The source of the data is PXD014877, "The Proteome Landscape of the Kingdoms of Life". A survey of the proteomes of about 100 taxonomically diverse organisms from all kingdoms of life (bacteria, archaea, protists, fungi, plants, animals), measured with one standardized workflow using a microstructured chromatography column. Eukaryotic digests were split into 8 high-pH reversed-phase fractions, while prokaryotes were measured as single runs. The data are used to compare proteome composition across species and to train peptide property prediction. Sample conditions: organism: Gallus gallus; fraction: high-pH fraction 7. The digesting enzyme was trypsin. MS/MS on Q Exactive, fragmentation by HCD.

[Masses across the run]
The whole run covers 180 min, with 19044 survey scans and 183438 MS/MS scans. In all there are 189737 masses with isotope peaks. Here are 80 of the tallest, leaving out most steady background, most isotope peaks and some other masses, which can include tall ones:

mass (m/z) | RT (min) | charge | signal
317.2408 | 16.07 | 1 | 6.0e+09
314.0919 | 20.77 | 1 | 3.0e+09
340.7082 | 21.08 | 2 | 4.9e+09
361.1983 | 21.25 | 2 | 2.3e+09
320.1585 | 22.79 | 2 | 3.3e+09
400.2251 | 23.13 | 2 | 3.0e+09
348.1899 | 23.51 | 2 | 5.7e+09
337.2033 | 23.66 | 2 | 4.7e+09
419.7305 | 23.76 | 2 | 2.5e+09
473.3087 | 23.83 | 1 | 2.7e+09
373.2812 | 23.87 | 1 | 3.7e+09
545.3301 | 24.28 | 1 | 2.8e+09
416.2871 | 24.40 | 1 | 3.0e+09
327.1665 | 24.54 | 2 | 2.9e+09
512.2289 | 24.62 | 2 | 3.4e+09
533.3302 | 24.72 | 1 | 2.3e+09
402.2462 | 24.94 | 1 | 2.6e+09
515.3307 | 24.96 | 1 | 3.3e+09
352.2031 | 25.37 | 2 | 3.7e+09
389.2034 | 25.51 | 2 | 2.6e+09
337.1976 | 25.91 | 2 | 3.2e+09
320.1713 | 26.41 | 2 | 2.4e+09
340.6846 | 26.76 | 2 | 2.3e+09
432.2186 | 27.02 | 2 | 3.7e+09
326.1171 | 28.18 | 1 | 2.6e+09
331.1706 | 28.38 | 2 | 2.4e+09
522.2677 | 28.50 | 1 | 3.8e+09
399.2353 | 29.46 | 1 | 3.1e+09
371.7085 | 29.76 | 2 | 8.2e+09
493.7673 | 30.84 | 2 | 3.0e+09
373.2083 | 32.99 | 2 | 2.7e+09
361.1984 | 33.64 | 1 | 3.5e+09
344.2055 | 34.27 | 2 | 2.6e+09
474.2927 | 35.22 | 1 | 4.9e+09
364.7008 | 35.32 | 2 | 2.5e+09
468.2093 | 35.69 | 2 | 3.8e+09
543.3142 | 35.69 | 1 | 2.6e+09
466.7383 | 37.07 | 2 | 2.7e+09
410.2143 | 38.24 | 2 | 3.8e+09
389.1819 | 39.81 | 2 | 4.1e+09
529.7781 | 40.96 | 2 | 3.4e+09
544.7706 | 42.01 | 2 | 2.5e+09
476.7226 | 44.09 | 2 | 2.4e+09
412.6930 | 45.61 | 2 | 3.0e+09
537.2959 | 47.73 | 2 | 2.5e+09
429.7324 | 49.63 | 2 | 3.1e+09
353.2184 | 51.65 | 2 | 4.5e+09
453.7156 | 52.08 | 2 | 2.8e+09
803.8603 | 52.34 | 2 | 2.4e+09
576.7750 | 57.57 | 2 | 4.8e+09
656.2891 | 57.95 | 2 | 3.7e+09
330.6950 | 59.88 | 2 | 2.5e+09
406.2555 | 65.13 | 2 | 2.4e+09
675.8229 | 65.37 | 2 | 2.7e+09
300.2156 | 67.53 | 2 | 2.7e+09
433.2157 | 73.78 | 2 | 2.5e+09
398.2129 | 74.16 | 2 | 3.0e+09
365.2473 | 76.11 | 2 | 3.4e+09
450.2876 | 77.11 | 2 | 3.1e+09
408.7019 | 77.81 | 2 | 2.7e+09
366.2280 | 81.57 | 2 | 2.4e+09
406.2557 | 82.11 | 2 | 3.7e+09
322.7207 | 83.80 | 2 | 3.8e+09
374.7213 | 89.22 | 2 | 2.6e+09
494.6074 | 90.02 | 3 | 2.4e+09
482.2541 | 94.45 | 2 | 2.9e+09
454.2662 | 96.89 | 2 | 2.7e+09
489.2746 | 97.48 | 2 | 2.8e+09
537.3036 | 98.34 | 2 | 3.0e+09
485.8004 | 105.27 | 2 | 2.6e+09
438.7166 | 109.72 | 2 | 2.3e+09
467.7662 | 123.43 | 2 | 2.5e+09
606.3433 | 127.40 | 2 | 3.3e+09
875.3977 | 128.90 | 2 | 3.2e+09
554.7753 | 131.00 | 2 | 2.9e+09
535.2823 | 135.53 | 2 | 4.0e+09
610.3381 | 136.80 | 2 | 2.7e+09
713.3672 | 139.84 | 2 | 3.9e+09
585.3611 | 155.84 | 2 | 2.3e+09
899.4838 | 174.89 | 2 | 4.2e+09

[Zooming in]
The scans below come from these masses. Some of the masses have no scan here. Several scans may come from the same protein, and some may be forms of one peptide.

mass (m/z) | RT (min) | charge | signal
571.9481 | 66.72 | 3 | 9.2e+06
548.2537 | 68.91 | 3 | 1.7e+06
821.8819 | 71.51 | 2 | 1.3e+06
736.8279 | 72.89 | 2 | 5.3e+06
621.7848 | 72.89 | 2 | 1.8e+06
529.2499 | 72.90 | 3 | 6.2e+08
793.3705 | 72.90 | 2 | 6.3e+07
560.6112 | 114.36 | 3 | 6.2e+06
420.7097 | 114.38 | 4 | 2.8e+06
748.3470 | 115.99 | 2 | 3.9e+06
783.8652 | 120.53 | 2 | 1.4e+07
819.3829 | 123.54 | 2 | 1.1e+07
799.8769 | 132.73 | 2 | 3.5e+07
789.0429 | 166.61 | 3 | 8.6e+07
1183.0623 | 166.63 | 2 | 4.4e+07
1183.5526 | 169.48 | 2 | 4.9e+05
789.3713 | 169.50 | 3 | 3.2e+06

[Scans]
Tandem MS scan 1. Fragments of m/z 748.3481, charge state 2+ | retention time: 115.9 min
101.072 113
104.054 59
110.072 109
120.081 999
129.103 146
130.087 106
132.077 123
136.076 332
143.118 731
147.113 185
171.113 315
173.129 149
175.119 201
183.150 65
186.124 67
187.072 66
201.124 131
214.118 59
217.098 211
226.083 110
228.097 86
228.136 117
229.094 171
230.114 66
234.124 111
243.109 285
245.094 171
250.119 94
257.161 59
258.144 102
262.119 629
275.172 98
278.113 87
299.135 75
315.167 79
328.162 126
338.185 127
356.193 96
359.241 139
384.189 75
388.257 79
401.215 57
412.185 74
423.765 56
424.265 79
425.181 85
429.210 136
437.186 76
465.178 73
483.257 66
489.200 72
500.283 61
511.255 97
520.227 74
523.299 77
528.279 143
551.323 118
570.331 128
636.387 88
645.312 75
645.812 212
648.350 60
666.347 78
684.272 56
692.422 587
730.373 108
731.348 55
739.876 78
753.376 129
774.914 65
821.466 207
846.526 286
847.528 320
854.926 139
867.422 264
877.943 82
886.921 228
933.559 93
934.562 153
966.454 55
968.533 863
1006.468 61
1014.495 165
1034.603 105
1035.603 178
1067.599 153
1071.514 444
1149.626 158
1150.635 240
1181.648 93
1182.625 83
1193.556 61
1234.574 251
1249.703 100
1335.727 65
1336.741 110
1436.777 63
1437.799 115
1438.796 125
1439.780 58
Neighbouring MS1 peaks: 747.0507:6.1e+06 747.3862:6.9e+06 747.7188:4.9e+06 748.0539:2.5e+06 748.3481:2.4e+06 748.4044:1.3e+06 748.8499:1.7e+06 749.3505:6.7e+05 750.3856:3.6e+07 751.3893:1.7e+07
Fragment ions: 147.113 [y1], 275.172 [y2], 388.257 [y3], 551.323 [y4], 666.347 [y5], 753.376 [y6], 867.422 [y7], 1014.495 [y8], 1071.514 [y9], 1234.574 [y10], 262.119 [b2], 425.181 [b3], 129.103 [y1-H2O], 130.087 [y1-NH3], 257.161 [y2-H2O], 258.144 [y2-NH3], 245.094 [b2-NH3], 465.178 [b4-NH3], 234.124 [a2], 101.072 [Imm-Q], 120.081 [Imm-F], 136.076 [Imm-Y]
Suggested sequence: FNYGFNSDYLQK 0.99
Source protein: Epoxide hydrolase 1 (EPHX1L, E1C7F4)

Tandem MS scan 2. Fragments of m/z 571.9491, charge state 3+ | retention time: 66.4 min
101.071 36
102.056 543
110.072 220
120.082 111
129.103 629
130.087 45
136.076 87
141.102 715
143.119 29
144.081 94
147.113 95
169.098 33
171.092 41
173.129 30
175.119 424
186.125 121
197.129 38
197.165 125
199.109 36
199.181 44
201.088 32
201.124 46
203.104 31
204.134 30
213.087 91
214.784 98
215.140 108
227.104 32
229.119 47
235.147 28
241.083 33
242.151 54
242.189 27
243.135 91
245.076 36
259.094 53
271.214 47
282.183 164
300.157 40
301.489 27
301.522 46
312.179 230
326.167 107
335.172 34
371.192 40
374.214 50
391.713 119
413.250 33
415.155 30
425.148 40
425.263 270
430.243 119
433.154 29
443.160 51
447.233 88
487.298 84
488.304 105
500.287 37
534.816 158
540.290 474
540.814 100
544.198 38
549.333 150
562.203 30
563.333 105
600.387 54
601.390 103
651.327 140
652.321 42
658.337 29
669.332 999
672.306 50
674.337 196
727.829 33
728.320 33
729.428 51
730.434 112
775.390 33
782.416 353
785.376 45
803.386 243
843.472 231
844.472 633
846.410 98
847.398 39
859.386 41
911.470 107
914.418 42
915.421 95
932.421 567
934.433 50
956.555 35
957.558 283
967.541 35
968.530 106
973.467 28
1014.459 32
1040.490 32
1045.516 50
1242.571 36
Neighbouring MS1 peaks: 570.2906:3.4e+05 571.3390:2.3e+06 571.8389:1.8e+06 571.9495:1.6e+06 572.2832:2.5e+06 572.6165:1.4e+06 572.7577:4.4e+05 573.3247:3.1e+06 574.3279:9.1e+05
Fragment ions: 175.119 [y1], 312.179 [y2], 425.263 [y3], 540.290 [y4], 669.332 [y5], 335.172 [y5(2+)], 782.416 [y6], 391.713 [y6(2+)], 911.470 [y7], 1040.490 [y8], 1242.571 [y10], 672.306 [y11(2+)], 242.189 [b2], 674.337 [b6], 803.386 [b7], 932.421 [b8], 1045.516 [b9], 651.327 [y5-H2O], 326.167 [y5-H2O(2+)], 447.233 [y7-H2O(2+)], 727.829 [y12-H2O(2+)], 728.320 [y12-NH3(2+)], 785.376 [b7-H2O], 914.418 [b8-H2O], 775.390 [a7], 201.124 [internal DL-CO], 215.140 [internal IE-CO], 229.119 [internal DL], 241.083 [internal EE-H2O], 243.135 [internal IE], 245.076 [internal DE], 259.094 [internal EE], 102.056 [Imm-E], 110.072 [Imm-H]
Suggested sequence: KIETSDEEIEDLHR 0.99
Source protein: Epoxide hydrolase 1 (EPHX1L, E1C7F4)

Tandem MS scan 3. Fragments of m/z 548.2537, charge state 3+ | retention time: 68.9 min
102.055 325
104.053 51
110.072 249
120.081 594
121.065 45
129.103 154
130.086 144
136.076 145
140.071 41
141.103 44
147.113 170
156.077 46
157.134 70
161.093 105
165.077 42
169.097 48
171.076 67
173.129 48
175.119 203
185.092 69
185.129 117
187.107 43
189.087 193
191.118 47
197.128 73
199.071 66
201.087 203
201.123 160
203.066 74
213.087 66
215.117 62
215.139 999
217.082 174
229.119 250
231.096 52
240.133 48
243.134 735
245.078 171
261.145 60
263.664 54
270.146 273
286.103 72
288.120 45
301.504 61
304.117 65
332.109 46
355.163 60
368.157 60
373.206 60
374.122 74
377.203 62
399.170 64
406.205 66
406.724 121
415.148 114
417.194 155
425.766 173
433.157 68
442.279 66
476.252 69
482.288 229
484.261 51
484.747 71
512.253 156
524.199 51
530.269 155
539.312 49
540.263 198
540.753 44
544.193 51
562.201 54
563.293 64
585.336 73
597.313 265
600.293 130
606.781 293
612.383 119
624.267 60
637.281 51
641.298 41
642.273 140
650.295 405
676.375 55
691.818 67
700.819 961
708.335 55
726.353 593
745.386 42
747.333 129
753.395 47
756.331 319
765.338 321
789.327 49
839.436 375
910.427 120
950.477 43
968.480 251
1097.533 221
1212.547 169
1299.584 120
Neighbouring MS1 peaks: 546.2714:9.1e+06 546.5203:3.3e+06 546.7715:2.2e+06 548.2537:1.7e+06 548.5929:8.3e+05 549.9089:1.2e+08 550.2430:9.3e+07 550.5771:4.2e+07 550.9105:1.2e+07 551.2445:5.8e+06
Fragment ions: 175.119 [y1], 482.288 [y3], 597.313 [y4], 726.353 [y5], 839.436 [y6], 968.480 [y7], 484.747 [y7(2+)], 1097.533 [y8], 1212.547 [y9], 606.781 [y9(2+)], 1299.584 [y10], 650.295 [y10(2+)], 700.819 [y11(2+)], 765.338 [y12(2+)], 243.134 [b2], 708.335 [y5-H2O], 355.163 [y5-NH3(2+)], 950.477 [y7-H2O], 540.263 [y8-H2O(2+)], 540.753 [y8-NH3(2+)], 641.298 [y10-H2O(2+)], 691.818 [y11-H2O(2+)], 756.331 [y12-H2O(2+)], 215.139 [a2], 161.093 [internal TS-CO], 171.076 [internal TS-H2O], 189.087 [internal TS], 201.123 [internal DL-CO], 203.066 [internal SD], 213.087 [internal ET-H2O], 217.082 [internal DE-CO], 229.119 [internal DL], 231.096 [internal ET], 245.078 [internal DE], 286.103 [internal TSD-H2O], 304.117 [internal TSD], 332.109 [internal SDE], 374.122 [internal DEE], 433.157 [internal ETSD], 102.055 [Imm-E], 110.072 [Imm-H]
Suggested sequence: IETSDEEIEDLH[+57.0215]R 0.40 or none of these 0.60
Source protein: Epoxide hydrolase 1 (EPHX1L, E1C7F4), if the peptide is right

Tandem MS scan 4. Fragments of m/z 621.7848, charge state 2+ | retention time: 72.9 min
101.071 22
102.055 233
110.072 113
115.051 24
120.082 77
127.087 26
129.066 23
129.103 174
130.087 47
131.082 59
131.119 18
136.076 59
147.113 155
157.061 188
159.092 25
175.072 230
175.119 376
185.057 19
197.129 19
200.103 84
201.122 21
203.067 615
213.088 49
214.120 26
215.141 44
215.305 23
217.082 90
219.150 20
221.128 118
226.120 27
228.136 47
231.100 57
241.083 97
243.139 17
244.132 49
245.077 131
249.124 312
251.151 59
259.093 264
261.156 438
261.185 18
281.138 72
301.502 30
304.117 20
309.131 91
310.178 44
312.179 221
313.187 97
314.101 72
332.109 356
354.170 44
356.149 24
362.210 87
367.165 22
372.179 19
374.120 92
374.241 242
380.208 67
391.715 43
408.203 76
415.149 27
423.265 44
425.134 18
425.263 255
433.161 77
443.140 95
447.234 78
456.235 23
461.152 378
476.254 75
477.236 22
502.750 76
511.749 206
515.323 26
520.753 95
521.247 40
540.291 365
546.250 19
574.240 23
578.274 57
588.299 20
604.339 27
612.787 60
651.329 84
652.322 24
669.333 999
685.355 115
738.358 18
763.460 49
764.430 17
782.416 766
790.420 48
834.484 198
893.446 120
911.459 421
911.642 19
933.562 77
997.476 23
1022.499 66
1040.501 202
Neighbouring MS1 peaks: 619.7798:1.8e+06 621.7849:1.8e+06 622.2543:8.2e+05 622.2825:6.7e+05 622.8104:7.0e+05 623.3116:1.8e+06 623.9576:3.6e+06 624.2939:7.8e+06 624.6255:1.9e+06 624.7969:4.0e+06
Compared with scan 2, the neutral mass is about 471.27 Da lighter. Recurring here: that scan's y2, y3, y4, y5, y6, y6(2+), y7 and y8. Moved by the same mass: scan 2's b6 to 203.067 (b2 here), b7 to 332.109 (b3 here), b8 to 461.152 (b4 here), b9 to 574.240 (b5 here).
Fragment ions: 175.119 [y1], 312.179 [y2], 425.263 [y3], 540.291 [y4], 669.333 [y5], 782.416 [y6], 391.715 [y6(2+)], 911.459 [y7], 456.235 [y7(2+)], 1040.501 [y8], 520.753 [y8(2+)], 578.274 [y9(2+)], 203.067 [b2], 332.109 [b3], 461.152 [b4], 574.240 [b5], 651.329 [y5-H2O], 893.446 [y7-H2O], 447.234 [y7-H2O(2+)], 1022.499 [y8-H2O], 511.749 [y8-H2O(2+)], 185.057 [b2-H2O], 314.101 [b3-H2O], 443.140 [b4-H2O], 175.072 [a2], 304.117 [a3], 217.082 [internal DE-CO], 231.100 [internal EE-CO], 241.083 [internal EE-H2O], 245.077 [internal DE], 251.151 [internal LH], 259.093 [internal EE], 354.170 [internal EEI-H2O], 372.179 [internal EEI], 374.120 [internal DEE], 102.055 [Imm-E], 110.072 [Imm-H]
Suggested sequence: SDEEIEDLHR 0.99
Source protein: Epoxide hydrolase 1 (EPHX1L, E1C7F4)

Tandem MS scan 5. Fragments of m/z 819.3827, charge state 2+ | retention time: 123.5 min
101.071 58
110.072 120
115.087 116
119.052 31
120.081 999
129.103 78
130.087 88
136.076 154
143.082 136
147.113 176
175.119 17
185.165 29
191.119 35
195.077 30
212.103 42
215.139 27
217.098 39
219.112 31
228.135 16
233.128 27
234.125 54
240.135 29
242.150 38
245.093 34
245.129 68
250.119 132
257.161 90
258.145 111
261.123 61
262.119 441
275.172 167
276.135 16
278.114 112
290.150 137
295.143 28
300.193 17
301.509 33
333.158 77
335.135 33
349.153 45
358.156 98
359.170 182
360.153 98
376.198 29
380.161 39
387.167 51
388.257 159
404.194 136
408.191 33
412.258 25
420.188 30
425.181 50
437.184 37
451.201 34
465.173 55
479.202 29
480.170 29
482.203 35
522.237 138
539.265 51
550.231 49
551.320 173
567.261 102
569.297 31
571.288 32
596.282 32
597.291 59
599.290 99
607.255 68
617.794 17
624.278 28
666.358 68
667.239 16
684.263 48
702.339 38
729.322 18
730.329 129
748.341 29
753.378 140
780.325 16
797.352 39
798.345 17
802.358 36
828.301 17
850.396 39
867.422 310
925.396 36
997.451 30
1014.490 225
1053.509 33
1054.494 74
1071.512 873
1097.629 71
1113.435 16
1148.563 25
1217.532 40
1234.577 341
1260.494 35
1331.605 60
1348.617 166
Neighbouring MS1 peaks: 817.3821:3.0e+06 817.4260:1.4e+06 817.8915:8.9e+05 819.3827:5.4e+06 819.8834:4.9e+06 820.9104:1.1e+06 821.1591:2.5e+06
Against scan 1, this peptide measures about 142.07 Da heavier. Shared peaks include that scan's y2, y3, y4, y6, y7, y8, y9 and y10. Shifted by that mass: scan 1's b2 to 404.194 (b4 here), b3 to 567.261 (b5 here).
Fragment ions: 147.113 [y1], 275.172 [y2], 388.257 [y3], 551.320 [y4], 753.378 [y6], 867.422 [y7], 1014.490 [y8], 1071.512 [y9], 1234.577 [y10], 617.794 [y10(2+)], 1348.617 [y11], 748.341 [y12(2+)], 143.082 [b2], 290.150 [b3], 404.194 [b4], 567.261 [b5], 624.278 [b6], 129.103 [y1-H2O], 130.087 [y1-NH3], 257.161 [y2-H2O], 258.145 [y2-NH3], 850.396 [y7-NH3], 1053.509 [y9-H2O], 1054.494 [y9-NH3], 1331.605 [y11-NH3], 387.167 [b4-NH3], 550.231 [b5-NH3], 607.255 [b6-NH3], 115.087 [a2], 376.198 [a4], 539.265 [a5], 596.282 [a6], 191.119 [internal AF-CO], 219.112 [internal AF], 234.125 [internal FN-CO], 242.150 [internal LQ], 250.119 [internal NY-CO], 262.119 [internal FN], 278.114 [internal NY], 333.158 [internal AFN], 335.135 [internal NYG], 349.153 [internal FNS], 425.181 [internal FNY], 480.170 [internal NSDY], 482.203 [internal FNYG], 101.071 [Imm-Q], 120.081 [Imm-F], 136.076 [Imm-Y]
Suggested sequence: AAFNYGFNSDYLQK 0.99
Source protein: Epoxide hydrolase 1 (EPHX1L, E1C7F4)

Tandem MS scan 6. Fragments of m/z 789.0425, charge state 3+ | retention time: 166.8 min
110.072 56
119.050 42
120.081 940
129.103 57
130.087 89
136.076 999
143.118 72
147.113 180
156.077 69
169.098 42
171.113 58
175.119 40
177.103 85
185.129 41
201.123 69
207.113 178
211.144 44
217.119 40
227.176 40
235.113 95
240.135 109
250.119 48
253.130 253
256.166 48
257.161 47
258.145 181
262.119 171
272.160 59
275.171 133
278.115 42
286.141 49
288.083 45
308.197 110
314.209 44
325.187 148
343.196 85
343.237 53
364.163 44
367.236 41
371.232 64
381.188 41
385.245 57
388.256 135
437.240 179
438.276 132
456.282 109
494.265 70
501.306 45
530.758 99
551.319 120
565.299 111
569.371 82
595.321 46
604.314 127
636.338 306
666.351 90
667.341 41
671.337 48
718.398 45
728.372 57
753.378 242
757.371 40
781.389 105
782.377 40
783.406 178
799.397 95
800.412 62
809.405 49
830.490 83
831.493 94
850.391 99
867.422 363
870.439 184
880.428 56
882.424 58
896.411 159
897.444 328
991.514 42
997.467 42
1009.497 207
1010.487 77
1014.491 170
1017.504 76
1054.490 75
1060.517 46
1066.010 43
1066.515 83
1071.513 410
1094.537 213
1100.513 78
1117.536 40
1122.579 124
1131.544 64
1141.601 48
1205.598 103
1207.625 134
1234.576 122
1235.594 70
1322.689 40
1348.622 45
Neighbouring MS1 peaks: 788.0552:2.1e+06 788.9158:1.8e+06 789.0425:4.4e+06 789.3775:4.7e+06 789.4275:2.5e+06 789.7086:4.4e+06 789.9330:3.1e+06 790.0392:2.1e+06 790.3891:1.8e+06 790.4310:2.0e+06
Relative to scan 5, this peptide measures about 727.35 Da heavier. Recurring here: scan 5's y3, y4, y6, y7, y8, y9, y10 and y11. Shifted by that mass: that scan's b2 to 870.439 (b9 here), b3 to 1017.504 (b10 here), b4 to 1131.544 (b11 here).
Fragment ions: 147.113 [y1], 275.171 [y2], 388.256 [y3], 551.319 [y4], 666.351 [y5], 753.378 [y6], 867.422 [y7], 1014.491 [y8], 1071.513 [y9], 1234.576 [y10], 1348.622 [y11], 1066.010 [y19(2+)], 671.337 [b6], 799.397 [b8], 870.439 [b9], 1017.504 [b10], 1131.544 [b11], 129.103 [y1-H2O], 130.087 [y1-NH3], 257.161 [y2-H2O], 258.145 [y2-NH3], 371.232 [y3-NH3], 850.391 [y7-NH3], 997.467 [y8-NH3], 1054.490 [y9-NH3], 781.389 [b8-H2O], 207.113 [a2], 169.098 [internal AP], 211.144 [internal PL], 250.119 [internal NY-CO], 262.119 [internal FN], 278.115 [internal NY], 308.197 [internal PPL], 437.240 [internal PPLE], 494.265 [internal PPLEG], 565.299 [internal PPLEGA], 120.081 [Imm-F], 136.076 [Imm-Y], 1066.515 [y19(2+)+i]
Suggested sequence: YAPPLEGAAFNYGFNSDYLQK 0.99
Source protein: Epoxide hydrolase 1 (EPHX1L, E1C7F4)

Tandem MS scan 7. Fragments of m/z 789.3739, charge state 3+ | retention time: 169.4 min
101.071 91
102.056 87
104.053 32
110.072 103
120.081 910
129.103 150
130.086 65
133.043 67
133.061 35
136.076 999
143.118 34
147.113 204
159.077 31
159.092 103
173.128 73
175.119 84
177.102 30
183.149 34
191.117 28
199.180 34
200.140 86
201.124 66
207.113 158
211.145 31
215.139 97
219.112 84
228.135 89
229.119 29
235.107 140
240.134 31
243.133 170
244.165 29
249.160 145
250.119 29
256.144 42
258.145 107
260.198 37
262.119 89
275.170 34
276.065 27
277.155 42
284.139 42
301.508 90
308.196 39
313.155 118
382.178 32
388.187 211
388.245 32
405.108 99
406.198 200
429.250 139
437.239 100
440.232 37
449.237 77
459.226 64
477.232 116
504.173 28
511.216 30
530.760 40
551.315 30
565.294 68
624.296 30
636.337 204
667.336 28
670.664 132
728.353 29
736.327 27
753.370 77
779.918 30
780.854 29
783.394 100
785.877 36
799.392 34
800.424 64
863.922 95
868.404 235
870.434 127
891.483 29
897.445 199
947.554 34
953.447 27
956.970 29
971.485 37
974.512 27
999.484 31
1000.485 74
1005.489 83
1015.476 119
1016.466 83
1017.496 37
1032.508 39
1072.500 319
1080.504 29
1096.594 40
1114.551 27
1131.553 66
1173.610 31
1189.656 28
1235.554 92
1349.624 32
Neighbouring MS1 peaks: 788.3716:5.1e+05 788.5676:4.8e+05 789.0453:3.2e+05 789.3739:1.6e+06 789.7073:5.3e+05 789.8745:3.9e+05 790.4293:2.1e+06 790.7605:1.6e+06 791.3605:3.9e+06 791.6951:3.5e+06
Against scan 6, this peptide measures about 0.99 Da heavier. Shared peaks include that scan's b8, b9, b10, b11, y1, y2, y4 and y6. Shifted by that mass: that scan's y7 to 868.404, y8 to 1015.476, y9 to 1072.500, y10 to 1235.554, y11 to 1349.624.
Fragment ions: 147.113 [y1], 275.170 [y2], 551.315 [y4], 753.370 [y6], 868.404 [y7], 1015.476 [y8], 1072.500 [y9], 1235.554 [y10], 1349.624 [y11], 235.107 [b2], 728.353 [b7], 799.392 [b8], 870.434 [b9], 1017.496 [b10], 1131.553 [b11], 129.103 [y1-H2O], 130.086 [y1-NH3], 258.145 [y2-NH3], 999.484 [b10-H2O], 207.113 [a2], 183.149 [internal PL-CO], 191.117 [internal AF-CO], 211.145 [internal PL], 215.139 [internal LE-CO], 219.112 [internal AF], 243.133 [internal LE], 249.160 [internal YL-CO], 262.119 [internal FN], 277.155 [internal YL], 308.196 [internal PPL], 437.239 [internal PPLE], 565.294 [internal PPLEGA], 101.071 [Imm-Q], 102.056 [Imm-E], 120.081 [Imm-F], 136.076 [Imm-Y]
Suggested sequence: YAPPLEGAAFNYGFN[+0.9840]SDYLQK 0.98
Source protein: Epoxide hydrolase 1 (EPHX1L, E1C7F4)

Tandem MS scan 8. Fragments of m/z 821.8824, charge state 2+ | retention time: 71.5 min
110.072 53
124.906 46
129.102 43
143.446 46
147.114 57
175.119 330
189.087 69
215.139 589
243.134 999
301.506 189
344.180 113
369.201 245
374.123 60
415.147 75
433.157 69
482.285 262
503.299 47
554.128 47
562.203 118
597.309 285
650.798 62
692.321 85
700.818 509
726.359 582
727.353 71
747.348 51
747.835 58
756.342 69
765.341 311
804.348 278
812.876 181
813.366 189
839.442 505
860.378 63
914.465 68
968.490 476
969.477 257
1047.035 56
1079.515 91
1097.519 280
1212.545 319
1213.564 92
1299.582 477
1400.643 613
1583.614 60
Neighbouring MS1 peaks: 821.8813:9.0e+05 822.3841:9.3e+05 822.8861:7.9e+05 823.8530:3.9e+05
Fragment ions: 175.119 [y1], 369.201 [y2], 482.285 [y3], 597.309 [y4], 726.359 [y5], 839.442 [y6], 968.490 [y7], 1097.519 [y8], 1212.545 [y9], 1299.582 [y10], 1400.643 [y11], 700.818 [y11(2+)], 765.341 [y12(2+)], 243.134 [b2], 344.180 [b3], 1079.515 [y8-H2O], 756.342 [y12-H2O(2+)], 215.139 [a2], 812.876 [p-H2O(2+)], 813.366 [p-NH3(2+)], 189.087 [internal TS], 374.123 [internal DEE], 433.157 [internal ETSD], 110.072 [Imm-H]
Suggested sequence: IETSDEEIEDLH[+57.0215]R 0.90
Source protein: Epoxide hydrolase 1 (EPHX1L, E1C7F4)

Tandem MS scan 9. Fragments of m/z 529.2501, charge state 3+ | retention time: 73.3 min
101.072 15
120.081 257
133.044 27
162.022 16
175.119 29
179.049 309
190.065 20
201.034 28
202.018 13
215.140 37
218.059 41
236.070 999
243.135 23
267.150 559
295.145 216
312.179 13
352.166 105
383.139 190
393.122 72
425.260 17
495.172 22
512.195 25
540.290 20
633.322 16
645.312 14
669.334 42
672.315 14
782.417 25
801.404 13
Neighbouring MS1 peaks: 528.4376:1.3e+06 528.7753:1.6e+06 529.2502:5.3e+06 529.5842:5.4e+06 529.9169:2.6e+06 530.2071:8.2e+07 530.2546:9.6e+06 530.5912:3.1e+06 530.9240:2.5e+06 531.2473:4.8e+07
Relative to scan 8, this peptide measures about 57.02 Da lighter. Shared peaks include that scan's b2 and y1. Shifted by that mass: that scan's y2 to 312.179, y3 to 425.260, y4 to 540.290, y5 to 669.334, y6 to 782.417.
Fragment ions: 175.119 [y1], 312.179 [y2], 425.260 [y3], 540.290 [y4], 669.334 [y5], 782.417 [y6], 672.315 [y11(2+)], 243.135 [b2], 215.140 [a2]
Suggested sequence: IETSDEEIEDLHR 0.90
Source protein: Epoxide hydrolase 1 (EPHX1L, E1C7F4)

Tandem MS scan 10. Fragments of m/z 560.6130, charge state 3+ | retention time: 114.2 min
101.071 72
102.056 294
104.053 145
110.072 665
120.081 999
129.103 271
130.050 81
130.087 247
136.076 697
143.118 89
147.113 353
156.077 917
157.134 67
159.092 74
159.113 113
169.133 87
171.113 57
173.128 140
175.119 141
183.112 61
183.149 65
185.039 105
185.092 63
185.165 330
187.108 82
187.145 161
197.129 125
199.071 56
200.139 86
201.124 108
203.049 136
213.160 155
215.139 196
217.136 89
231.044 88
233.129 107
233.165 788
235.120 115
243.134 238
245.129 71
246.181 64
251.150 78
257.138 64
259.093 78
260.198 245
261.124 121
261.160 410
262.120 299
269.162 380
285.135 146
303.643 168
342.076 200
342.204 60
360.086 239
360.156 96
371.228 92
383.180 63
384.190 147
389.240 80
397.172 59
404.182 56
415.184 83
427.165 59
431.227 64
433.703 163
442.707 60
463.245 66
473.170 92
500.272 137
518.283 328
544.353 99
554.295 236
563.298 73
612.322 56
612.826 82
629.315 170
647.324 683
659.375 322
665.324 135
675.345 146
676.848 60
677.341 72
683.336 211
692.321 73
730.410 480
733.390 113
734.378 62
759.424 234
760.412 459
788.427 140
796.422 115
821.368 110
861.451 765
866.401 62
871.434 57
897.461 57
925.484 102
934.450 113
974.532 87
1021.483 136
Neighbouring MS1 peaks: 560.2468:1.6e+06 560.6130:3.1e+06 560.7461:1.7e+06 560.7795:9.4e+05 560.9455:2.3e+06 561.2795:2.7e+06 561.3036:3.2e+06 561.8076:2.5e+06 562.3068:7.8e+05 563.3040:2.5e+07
Fragment ions: 156.077 [y1], 269.162 [y2], 384.190 [y3], 554.295 [y5], 683.336 [y6], 796.422 [y7], 261.124 [b2], 442.707 [b7(2+)], 251.150 [y2-H2O], 665.324 [y6-H2O], 383.180 [b6-H2O(2+)], 866.401 [b7-H2O], 433.703 [b7-H2O(2+)], 233.129 [a2], 342.204 [internal IDI], 415.184 [internal EGID], 102.056 [Imm-E], 110.072 [Imm-H], 120.081 [Imm-F], 136.076 [Imm-Y]
Suggested sequence: YPHFHTTIEGIDIH 0.99
Source protein: Epoxide hydrolase 1 (EPHX1L, E1C7F4)

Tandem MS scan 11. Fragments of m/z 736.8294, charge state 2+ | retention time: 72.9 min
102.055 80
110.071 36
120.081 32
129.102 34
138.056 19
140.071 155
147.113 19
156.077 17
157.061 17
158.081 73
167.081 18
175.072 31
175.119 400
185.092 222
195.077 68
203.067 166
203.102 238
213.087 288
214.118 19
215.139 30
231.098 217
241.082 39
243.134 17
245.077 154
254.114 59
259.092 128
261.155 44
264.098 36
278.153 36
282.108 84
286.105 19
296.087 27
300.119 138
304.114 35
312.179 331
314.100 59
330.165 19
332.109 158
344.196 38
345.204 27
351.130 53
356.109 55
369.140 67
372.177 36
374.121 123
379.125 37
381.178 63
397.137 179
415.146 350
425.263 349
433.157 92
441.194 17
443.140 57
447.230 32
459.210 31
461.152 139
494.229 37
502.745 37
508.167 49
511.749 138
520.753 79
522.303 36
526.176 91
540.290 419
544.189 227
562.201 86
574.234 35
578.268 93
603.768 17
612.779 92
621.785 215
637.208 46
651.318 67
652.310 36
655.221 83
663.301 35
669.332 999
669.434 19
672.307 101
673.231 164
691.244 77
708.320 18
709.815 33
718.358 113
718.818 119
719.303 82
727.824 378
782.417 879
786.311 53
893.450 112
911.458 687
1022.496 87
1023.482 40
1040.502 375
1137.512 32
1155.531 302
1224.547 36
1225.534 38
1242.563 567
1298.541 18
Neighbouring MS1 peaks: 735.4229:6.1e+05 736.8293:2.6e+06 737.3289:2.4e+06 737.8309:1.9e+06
Relative to scan 9, this peptide measures about 113.08 Da lighter. The two peak together, so the shorter may have broken off the longer in the ion source. Shared peaks include scan 9's y1, y2, y3, y4, y5, y6 and y11(2+).
Fragment ions: 175.119 [y1], 312.179 [y2], 425.263 [y3], 540.290 [y4], 669.332 [y5], 782.417 [y6], 911.458 [y7], 1040.502 [y8], 520.753 [y8(2+)], 1155.531 [y9], 578.268 [y9(2+)], 1242.563 [y10], 621.785 [y10(2+)], 672.307 [y11(2+)], 231.098 [b2], 433.157 [b4], 562.201 [b5], 691.244 [b6], 1298.541 [b11], 651.318 [y5-H2O], 652.310 [y5-NH3], 893.450 [y7-H2O], 447.230 [y7-H2O(2+)], 1022.496 [y8-H2O], 1023.482 [y8-NH3], 511.749 [y8-H2O(2+)], 1137.512 [y9-H2O], 1224.547 [y10-H2O], 1225.534 [y10-NH3], 612.779 [y10-H2O(2+)], 663.301 [y11-H2O(2+)], 213.087 [b2-H2O], 300.119 [b3-H2O], 415.146 [b4-H2O], 544.189 [b5-H2O], 673.231 [b6-H2O], 786.311 [b7-H2O], 102.055 [a1], 203.102 [a2], 727.824 [p-H2O(2+)], 175.072 [internal SD-CO], 203.067 [internal SD], 215.139 [internal EI-CO], 241.082 [internal EE-H2O], 243.134 [internal EI], 245.077 [internal DE], 259.092 [internal EE], 286.105 [internal TSD-H2O], 304.114 [internal TSD], 314.100 [internal SDE-H2O], 332.109 [internal SDE], 356.109 [internal DEE-H2O], 372.177 [internal EEI], 374.121 [internal DEE], 461.152 [internal SDEE], 110.071 [Imm-H]
Suggested sequence: ETSDEEIEDLHR 0.99
Source protein: Epoxide hydrolase 1 (EPHX1L, E1C7F4)

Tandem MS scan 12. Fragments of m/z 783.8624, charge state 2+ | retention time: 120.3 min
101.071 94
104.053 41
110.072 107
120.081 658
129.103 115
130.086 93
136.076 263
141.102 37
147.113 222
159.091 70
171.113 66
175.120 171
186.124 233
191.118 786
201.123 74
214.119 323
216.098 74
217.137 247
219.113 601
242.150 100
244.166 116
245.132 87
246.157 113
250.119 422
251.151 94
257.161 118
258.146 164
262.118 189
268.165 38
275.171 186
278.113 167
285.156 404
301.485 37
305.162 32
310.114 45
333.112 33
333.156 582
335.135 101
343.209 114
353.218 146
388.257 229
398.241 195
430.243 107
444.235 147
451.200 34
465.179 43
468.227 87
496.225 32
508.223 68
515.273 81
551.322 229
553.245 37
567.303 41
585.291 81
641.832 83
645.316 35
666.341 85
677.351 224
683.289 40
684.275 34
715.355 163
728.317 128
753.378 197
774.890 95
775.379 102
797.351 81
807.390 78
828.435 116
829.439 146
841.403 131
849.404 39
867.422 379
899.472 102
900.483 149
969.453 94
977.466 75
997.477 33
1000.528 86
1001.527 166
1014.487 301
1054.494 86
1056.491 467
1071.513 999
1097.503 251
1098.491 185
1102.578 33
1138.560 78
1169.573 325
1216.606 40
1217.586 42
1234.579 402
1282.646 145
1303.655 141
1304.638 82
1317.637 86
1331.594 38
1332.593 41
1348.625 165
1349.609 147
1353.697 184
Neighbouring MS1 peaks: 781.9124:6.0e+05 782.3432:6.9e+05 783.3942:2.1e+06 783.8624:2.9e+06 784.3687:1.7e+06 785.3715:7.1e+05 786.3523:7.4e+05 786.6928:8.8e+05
Against scan 1, the neutral mass is about 71.03 Da heavier. Recurring here: scan 1's y3, y4, y5, y6, y7, y8, y9 and y10. Moved by the same mass: that scan's b2 to 333.156 (b3 here).
Fragment ions: 147.113 [y1], 275.171 [y2], 388.257 [y3], 551.322 [y4], 666.341 [y5], 753.378 [y6], 867.422 [y7], 1014.487 [y8], 1071.513 [y9], 1234.579 [y10], 1348.625 [y11], 219.113 [b2], 333.156 [b3], 496.225 [b4], 553.245 [b5], 129.103 [y1-H2O], 130.086 [y1-NH3], 257.161 [y2-H2O], 258.146 [y2-NH3], 849.404 [y7-H2O], 997.477 [y8-NH3], 1054.494 [y9-NH3], 1331.594 [y11-NH3], 683.289 [b6-NH3], 191.118 [a2], 305.162 [a3], 468.227 [a4], 242.150 [internal LQ], 250.119 [internal NY-CO], 262.118 [internal FN], 278.113 [internal NY], 335.135 [internal NYG], 101.071 [Imm-Q], 120.081 [Imm-F], 136.076 [Imm-Y], 1332.593 [y11-NH3+i]
Suggested sequence: AFNYGFNSDYLQK 0.99
Source protein: Epoxide hydrolase 1 (EPHX1L, E1C7F4)

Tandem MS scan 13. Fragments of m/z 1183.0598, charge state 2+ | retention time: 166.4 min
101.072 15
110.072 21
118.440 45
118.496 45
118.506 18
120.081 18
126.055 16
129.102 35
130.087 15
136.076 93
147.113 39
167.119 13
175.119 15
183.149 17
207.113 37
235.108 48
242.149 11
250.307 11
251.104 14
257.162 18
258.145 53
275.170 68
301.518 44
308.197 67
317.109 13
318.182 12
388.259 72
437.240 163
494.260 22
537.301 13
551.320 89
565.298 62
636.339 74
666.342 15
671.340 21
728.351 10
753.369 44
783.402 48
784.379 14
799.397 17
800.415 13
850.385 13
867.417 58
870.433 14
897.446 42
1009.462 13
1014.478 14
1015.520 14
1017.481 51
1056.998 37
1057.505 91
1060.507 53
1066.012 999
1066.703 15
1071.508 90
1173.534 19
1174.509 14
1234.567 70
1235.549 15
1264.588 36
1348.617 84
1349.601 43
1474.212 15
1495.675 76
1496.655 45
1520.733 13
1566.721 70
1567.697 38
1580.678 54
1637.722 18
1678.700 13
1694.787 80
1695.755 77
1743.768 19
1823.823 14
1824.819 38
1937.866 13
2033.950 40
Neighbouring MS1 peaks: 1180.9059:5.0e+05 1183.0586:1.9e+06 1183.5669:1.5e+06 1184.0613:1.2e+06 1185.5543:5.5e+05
Same neutral mass as scan 6, at another charge and at about the same time. Shared peaks include scan 6's y5, y6, y7, y8, y9, y10, y11 and y19(2+).
Fragment ions: 147.113 [y1], 275.170 [y2], 388.259 [y3], 551.320 [y4], 666.342 [y5], 753.369 [y6], 867.417 [y7], 1014.478 [y8], 1071.508 [y9], 1234.567 [y10], 1348.617 [y11], 1495.675 [y12], 1566.721 [y13], 1694.787 [y15], 1823.823 [y16], 2033.950 [y18], 1017.481 [y18(2+)], 1066.012 [y19(2+)], 235.108 [b2], 671.340 [b6], 728.351 [b7], 799.397 [b8], 870.433 [b9], 129.102 [y1-H2O], 130.087 [y1-NH3], 257.162 [y2-H2O], 258.145 [y2-NH3], 850.385 [y7-NH3], 1056.998 [y19-H2O(2+)], 1057.505 [y19-NH3(2+)], 207.113 [a2], 242.149 [internal LQ], 308.197 [internal PPL], 317.109 [internal NSD], 437.240 [internal PPLE], 494.260 [internal PPLEG], 565.298 [internal PPLEGA], 101.072 [Imm-Q], 120.081 [Imm-F], 136.076 [Imm-Y]
Suggested sequence: YAPPLEGAAFNYGFNSDYLQK 0.99
Source protein: Epoxide hydrolase 1 (EPHX1L, E1C7F4)

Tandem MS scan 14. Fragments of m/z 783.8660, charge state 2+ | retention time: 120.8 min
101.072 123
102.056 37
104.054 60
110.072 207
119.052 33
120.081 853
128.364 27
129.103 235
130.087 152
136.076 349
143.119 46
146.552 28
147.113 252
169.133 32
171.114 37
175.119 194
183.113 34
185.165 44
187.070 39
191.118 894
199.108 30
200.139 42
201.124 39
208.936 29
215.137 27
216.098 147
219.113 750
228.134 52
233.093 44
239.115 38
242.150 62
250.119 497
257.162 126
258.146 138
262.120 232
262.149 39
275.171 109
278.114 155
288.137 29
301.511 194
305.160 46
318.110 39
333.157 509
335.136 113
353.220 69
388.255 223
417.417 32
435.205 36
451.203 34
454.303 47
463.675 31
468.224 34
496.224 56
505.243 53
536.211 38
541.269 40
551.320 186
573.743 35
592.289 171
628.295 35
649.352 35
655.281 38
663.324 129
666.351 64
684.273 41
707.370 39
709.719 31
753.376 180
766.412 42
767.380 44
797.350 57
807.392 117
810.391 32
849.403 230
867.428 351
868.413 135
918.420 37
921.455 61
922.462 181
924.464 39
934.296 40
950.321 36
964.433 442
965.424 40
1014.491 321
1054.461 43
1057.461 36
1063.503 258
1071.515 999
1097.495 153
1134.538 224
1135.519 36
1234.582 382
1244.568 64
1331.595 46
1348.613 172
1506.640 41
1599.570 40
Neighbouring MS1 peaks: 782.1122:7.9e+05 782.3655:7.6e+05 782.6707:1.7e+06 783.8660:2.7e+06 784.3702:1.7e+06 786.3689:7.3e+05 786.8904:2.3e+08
Same precursor as scan 12. Recurring here: that scan's y4, y5, y6, y7, y8, y9, y10 and y11.
Fragment ions: 147.113 [y1], 275.171 [y2], 388.255 [y3], 551.320 [y4], 666.351 [y5], 753.376 [y6], 867.428 [y7], 1014.491 [y8], 1071.515 [y9], 1234.582 [y10], 1348.613 [y11], 219.113 [b2], 333.157 [b3], 496.224 [b4], 129.103 [y1-H2O], 130.087 [y1-NH3], 257.162 [y2-H2O], 258.146 [y2-NH3], 849.403 [y7-H2O], 1331.595 [y11-NH3], 536.211 [b5-NH3], 191.118 [a2], 305.160 [a3], 468.224 [a4], 242.150 [internal LQ], 250.119 [internal NY-CO], 262.120 [internal FN], 278.114 [internal NY], 335.136 [internal NYG], 101.072 [Imm-Q], 120.081 [Imm-F], 136.076 [Imm-Y]
Suggested sequence: AFNYGFNSDYLQK 0.99
Source protein: Epoxide hydrolase 1 (EPHX1L, E1C7F4)

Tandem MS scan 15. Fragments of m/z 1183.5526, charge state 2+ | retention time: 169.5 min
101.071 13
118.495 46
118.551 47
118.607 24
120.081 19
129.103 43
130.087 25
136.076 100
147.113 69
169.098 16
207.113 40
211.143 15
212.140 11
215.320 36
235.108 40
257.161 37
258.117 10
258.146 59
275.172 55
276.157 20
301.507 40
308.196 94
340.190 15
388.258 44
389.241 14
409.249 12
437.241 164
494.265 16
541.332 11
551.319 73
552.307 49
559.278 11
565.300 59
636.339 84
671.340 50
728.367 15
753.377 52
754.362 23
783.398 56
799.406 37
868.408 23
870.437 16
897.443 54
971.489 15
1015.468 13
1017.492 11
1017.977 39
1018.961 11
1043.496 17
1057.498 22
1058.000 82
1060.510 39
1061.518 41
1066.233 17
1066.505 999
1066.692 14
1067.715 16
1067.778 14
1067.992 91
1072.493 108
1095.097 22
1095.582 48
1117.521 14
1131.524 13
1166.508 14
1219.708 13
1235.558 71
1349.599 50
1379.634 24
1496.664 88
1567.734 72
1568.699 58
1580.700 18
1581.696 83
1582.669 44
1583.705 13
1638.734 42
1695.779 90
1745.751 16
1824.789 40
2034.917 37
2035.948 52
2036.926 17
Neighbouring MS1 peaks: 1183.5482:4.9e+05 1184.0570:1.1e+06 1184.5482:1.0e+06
Same neutral mass as scan 7, at another charge and at about the same time. Shared peaks include scan 7's y2, y4, y6, y7, y8, y9, y10 and y11.
Fragment ions: 147.113 [y1], 275.172 [y2], 388.258 [y3], 551.319 [y4], 753.377 [y6], 868.408 [y7], 1015.468 [y8], 1072.493 [y9], 1235.558 [y10], 1349.599 [y11], 1496.664 [y12], 1567.734 [y13], 1638.734 [y14], 1695.779 [y15], 1824.789 [y16], 2034.917 [y18], 1017.977 [y18(2+)], 1066.505 [y19(2+)], 235.108 [b2], 671.340 [b6], 728.367 [b7], 799.406 [b8], 870.437 [b9], 1017.492 [b10], 129.103 [y1-H2O], 130.087 [y1-NH3], 257.161 [y2-H2O], 258.146 [y2-NH3], 1057.498 [y19-H2O(2+)], 1058.000 [y19-NH3(2+)], 207.113 [a2], 169.098 [internal AP], 211.143 [internal PL], 308.196 [internal PPL], 340.190 [internal PLE], 437.241 [internal PPLE], 494.265 [internal PPLEG], 565.300 [internal PPLEGA], 101.071 [Imm-Q], 120.081 [Imm-F], 136.076 [Imm-Y]
Suggested sequence: YAPPLEGAAFNYGFN[+0.9840]SDYLQK 0.95
Source protein: Epoxide hydrolase 1 (EPHX1L, E1C7F4)

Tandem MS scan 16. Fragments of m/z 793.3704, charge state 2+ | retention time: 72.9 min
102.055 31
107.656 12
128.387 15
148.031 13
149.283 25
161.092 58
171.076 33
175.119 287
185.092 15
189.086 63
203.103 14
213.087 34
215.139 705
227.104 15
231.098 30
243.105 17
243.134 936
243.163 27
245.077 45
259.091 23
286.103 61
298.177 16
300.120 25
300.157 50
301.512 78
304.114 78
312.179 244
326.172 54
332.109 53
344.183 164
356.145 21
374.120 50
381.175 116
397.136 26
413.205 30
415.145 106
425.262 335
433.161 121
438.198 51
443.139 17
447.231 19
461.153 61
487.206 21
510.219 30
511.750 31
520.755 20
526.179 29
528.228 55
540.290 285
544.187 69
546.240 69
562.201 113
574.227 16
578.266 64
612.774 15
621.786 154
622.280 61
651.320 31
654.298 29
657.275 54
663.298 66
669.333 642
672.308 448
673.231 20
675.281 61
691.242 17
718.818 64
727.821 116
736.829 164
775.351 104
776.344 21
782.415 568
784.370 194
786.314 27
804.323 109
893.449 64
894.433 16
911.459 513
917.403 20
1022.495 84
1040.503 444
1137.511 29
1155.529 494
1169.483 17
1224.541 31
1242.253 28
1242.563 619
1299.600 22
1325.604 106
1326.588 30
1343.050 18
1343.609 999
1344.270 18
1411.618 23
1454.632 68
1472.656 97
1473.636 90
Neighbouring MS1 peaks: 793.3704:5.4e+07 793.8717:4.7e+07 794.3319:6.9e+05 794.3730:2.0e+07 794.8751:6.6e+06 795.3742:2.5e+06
Same neutral mass as scan 9, at another charge and at about the same time. Recurring here: that scan's b2, y1, y2, y3, y4, y5, y6 and y11(2+).
Fragment ions: 175.119 [y1], 312.179 [y2], 425.262 [y3], 540.290 [y4], 669.333 [y5], 782.415 [y6], 911.459 [y7], 1040.503 [y8], 520.755 [y8(2+)], 1155.529 [y9], 578.266 [y9(2+)], 1242.563 [y10], 621.786 [y10(2+)], 1343.609 [y11], 672.308 [y11(2+)], 1472.656 [y12], 736.829 [y12(2+)], 243.134 [b2], 344.183 [b3], 546.240 [b5], 675.281 [b6], 804.323 [b7], 917.403 [b8], 1411.618 [b12], 651.320 [y5-H2O], 893.449 [y7-H2O], 894.433 [y7-NH3], 447.231 [y7-H2O(2+)], 1022.495 [y8-H2O], 511.750 [y8-H2O(2+)], 1137.511 [y9-H2O], 1224.541 [y10-H2O], 612.774 [y10-H2O(2+)], 1325.604 [y11-H2O], 1326.588 [y11-NH3], 663.298 [y11-H2O(2+)], 1454.632 [y12-H2O], 727.821 [y12-H2O(2+)], 326.172 [b3-H2O], 413.205 [b4-H2O], 528.228 [b5-H2O], 657.275 [b6-H2O], 786.314 [b7-H2O], 215.139 [a2], 784.370 [p-H2O(2+)], 161.092 [internal TS-CO], 171.076 [internal TS-H2O], 189.086 [internal TS], 203.103 [internal ET-CO], 213.087 [internal ET-H2O], 231.098 [internal ET], 245.077 [internal DE], 259.091 [internal EE], 286.103 [internal TSD-H2O], 304.114 [internal TSD], 332.109 [internal SDE], 374.120 [internal DEE], 461.153 [internal SDEE], 487.206 [internal DEEI], 102.055 [Imm-E]
Suggested sequence: IETSDEEIEDLHR 0.99
Source protein: Epoxide hydrolase 1 (EPHX1L, E1C7F4)

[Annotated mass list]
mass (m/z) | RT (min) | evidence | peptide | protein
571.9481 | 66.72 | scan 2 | KIETSDEEIEDLHR | EPHX1L
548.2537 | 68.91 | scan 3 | IETSDEEIEDLH[+57.0215]R (only a guess) | EPHX1L, if the peptide is right
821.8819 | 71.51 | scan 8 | IETSDEEIEDLH[+57.0215]R | EPHX1L
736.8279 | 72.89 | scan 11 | ETSDEEIEDLHR | EPHX1L
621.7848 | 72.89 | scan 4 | SDEEIEDLHR | EPHX1L
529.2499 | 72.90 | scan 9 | IETSDEEIEDLHR | EPHX1L
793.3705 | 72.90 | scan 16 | IETSDEEIEDLHR | EPHX1L
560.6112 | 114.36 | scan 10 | YPHFHTTIEGIDIH | EPHX1L
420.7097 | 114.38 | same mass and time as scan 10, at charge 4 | YPHFHTTIEGIDIH | EPHX1L
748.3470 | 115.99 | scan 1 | FNYGFNSDYLQK | EPHX1L
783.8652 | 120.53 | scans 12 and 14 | AFNYGFNSDYLQK | EPHX1L
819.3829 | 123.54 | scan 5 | AAFNYGFNSDYLQK | EPHX1L
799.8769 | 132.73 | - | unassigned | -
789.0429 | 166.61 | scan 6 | YAPPLEGAAFNYGFNSDYLQK | EPHX1L
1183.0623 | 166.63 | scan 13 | YAPPLEGAAFNYGFNSDYLQK | EPHX1L
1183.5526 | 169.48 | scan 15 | YAPPLEGAAFNYGFN[+0.9840]SDYLQK | EPHX1L
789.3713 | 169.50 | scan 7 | YAPPLEGAAFNYGFN[+0.9840]SDYLQK | EPHX1L

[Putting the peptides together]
- Scans 1, 2, 4, 5, 6, 7, 8, 9, 10, 11, 12, 13, 14, 15 and 16: 9 peptides of Epoxide hydrolase 1 (EPHX1L, E1C7F4). These scans cover residues 80-93, 100-120 and 141-154 of its 486 residues. Scan 3 may belong here too.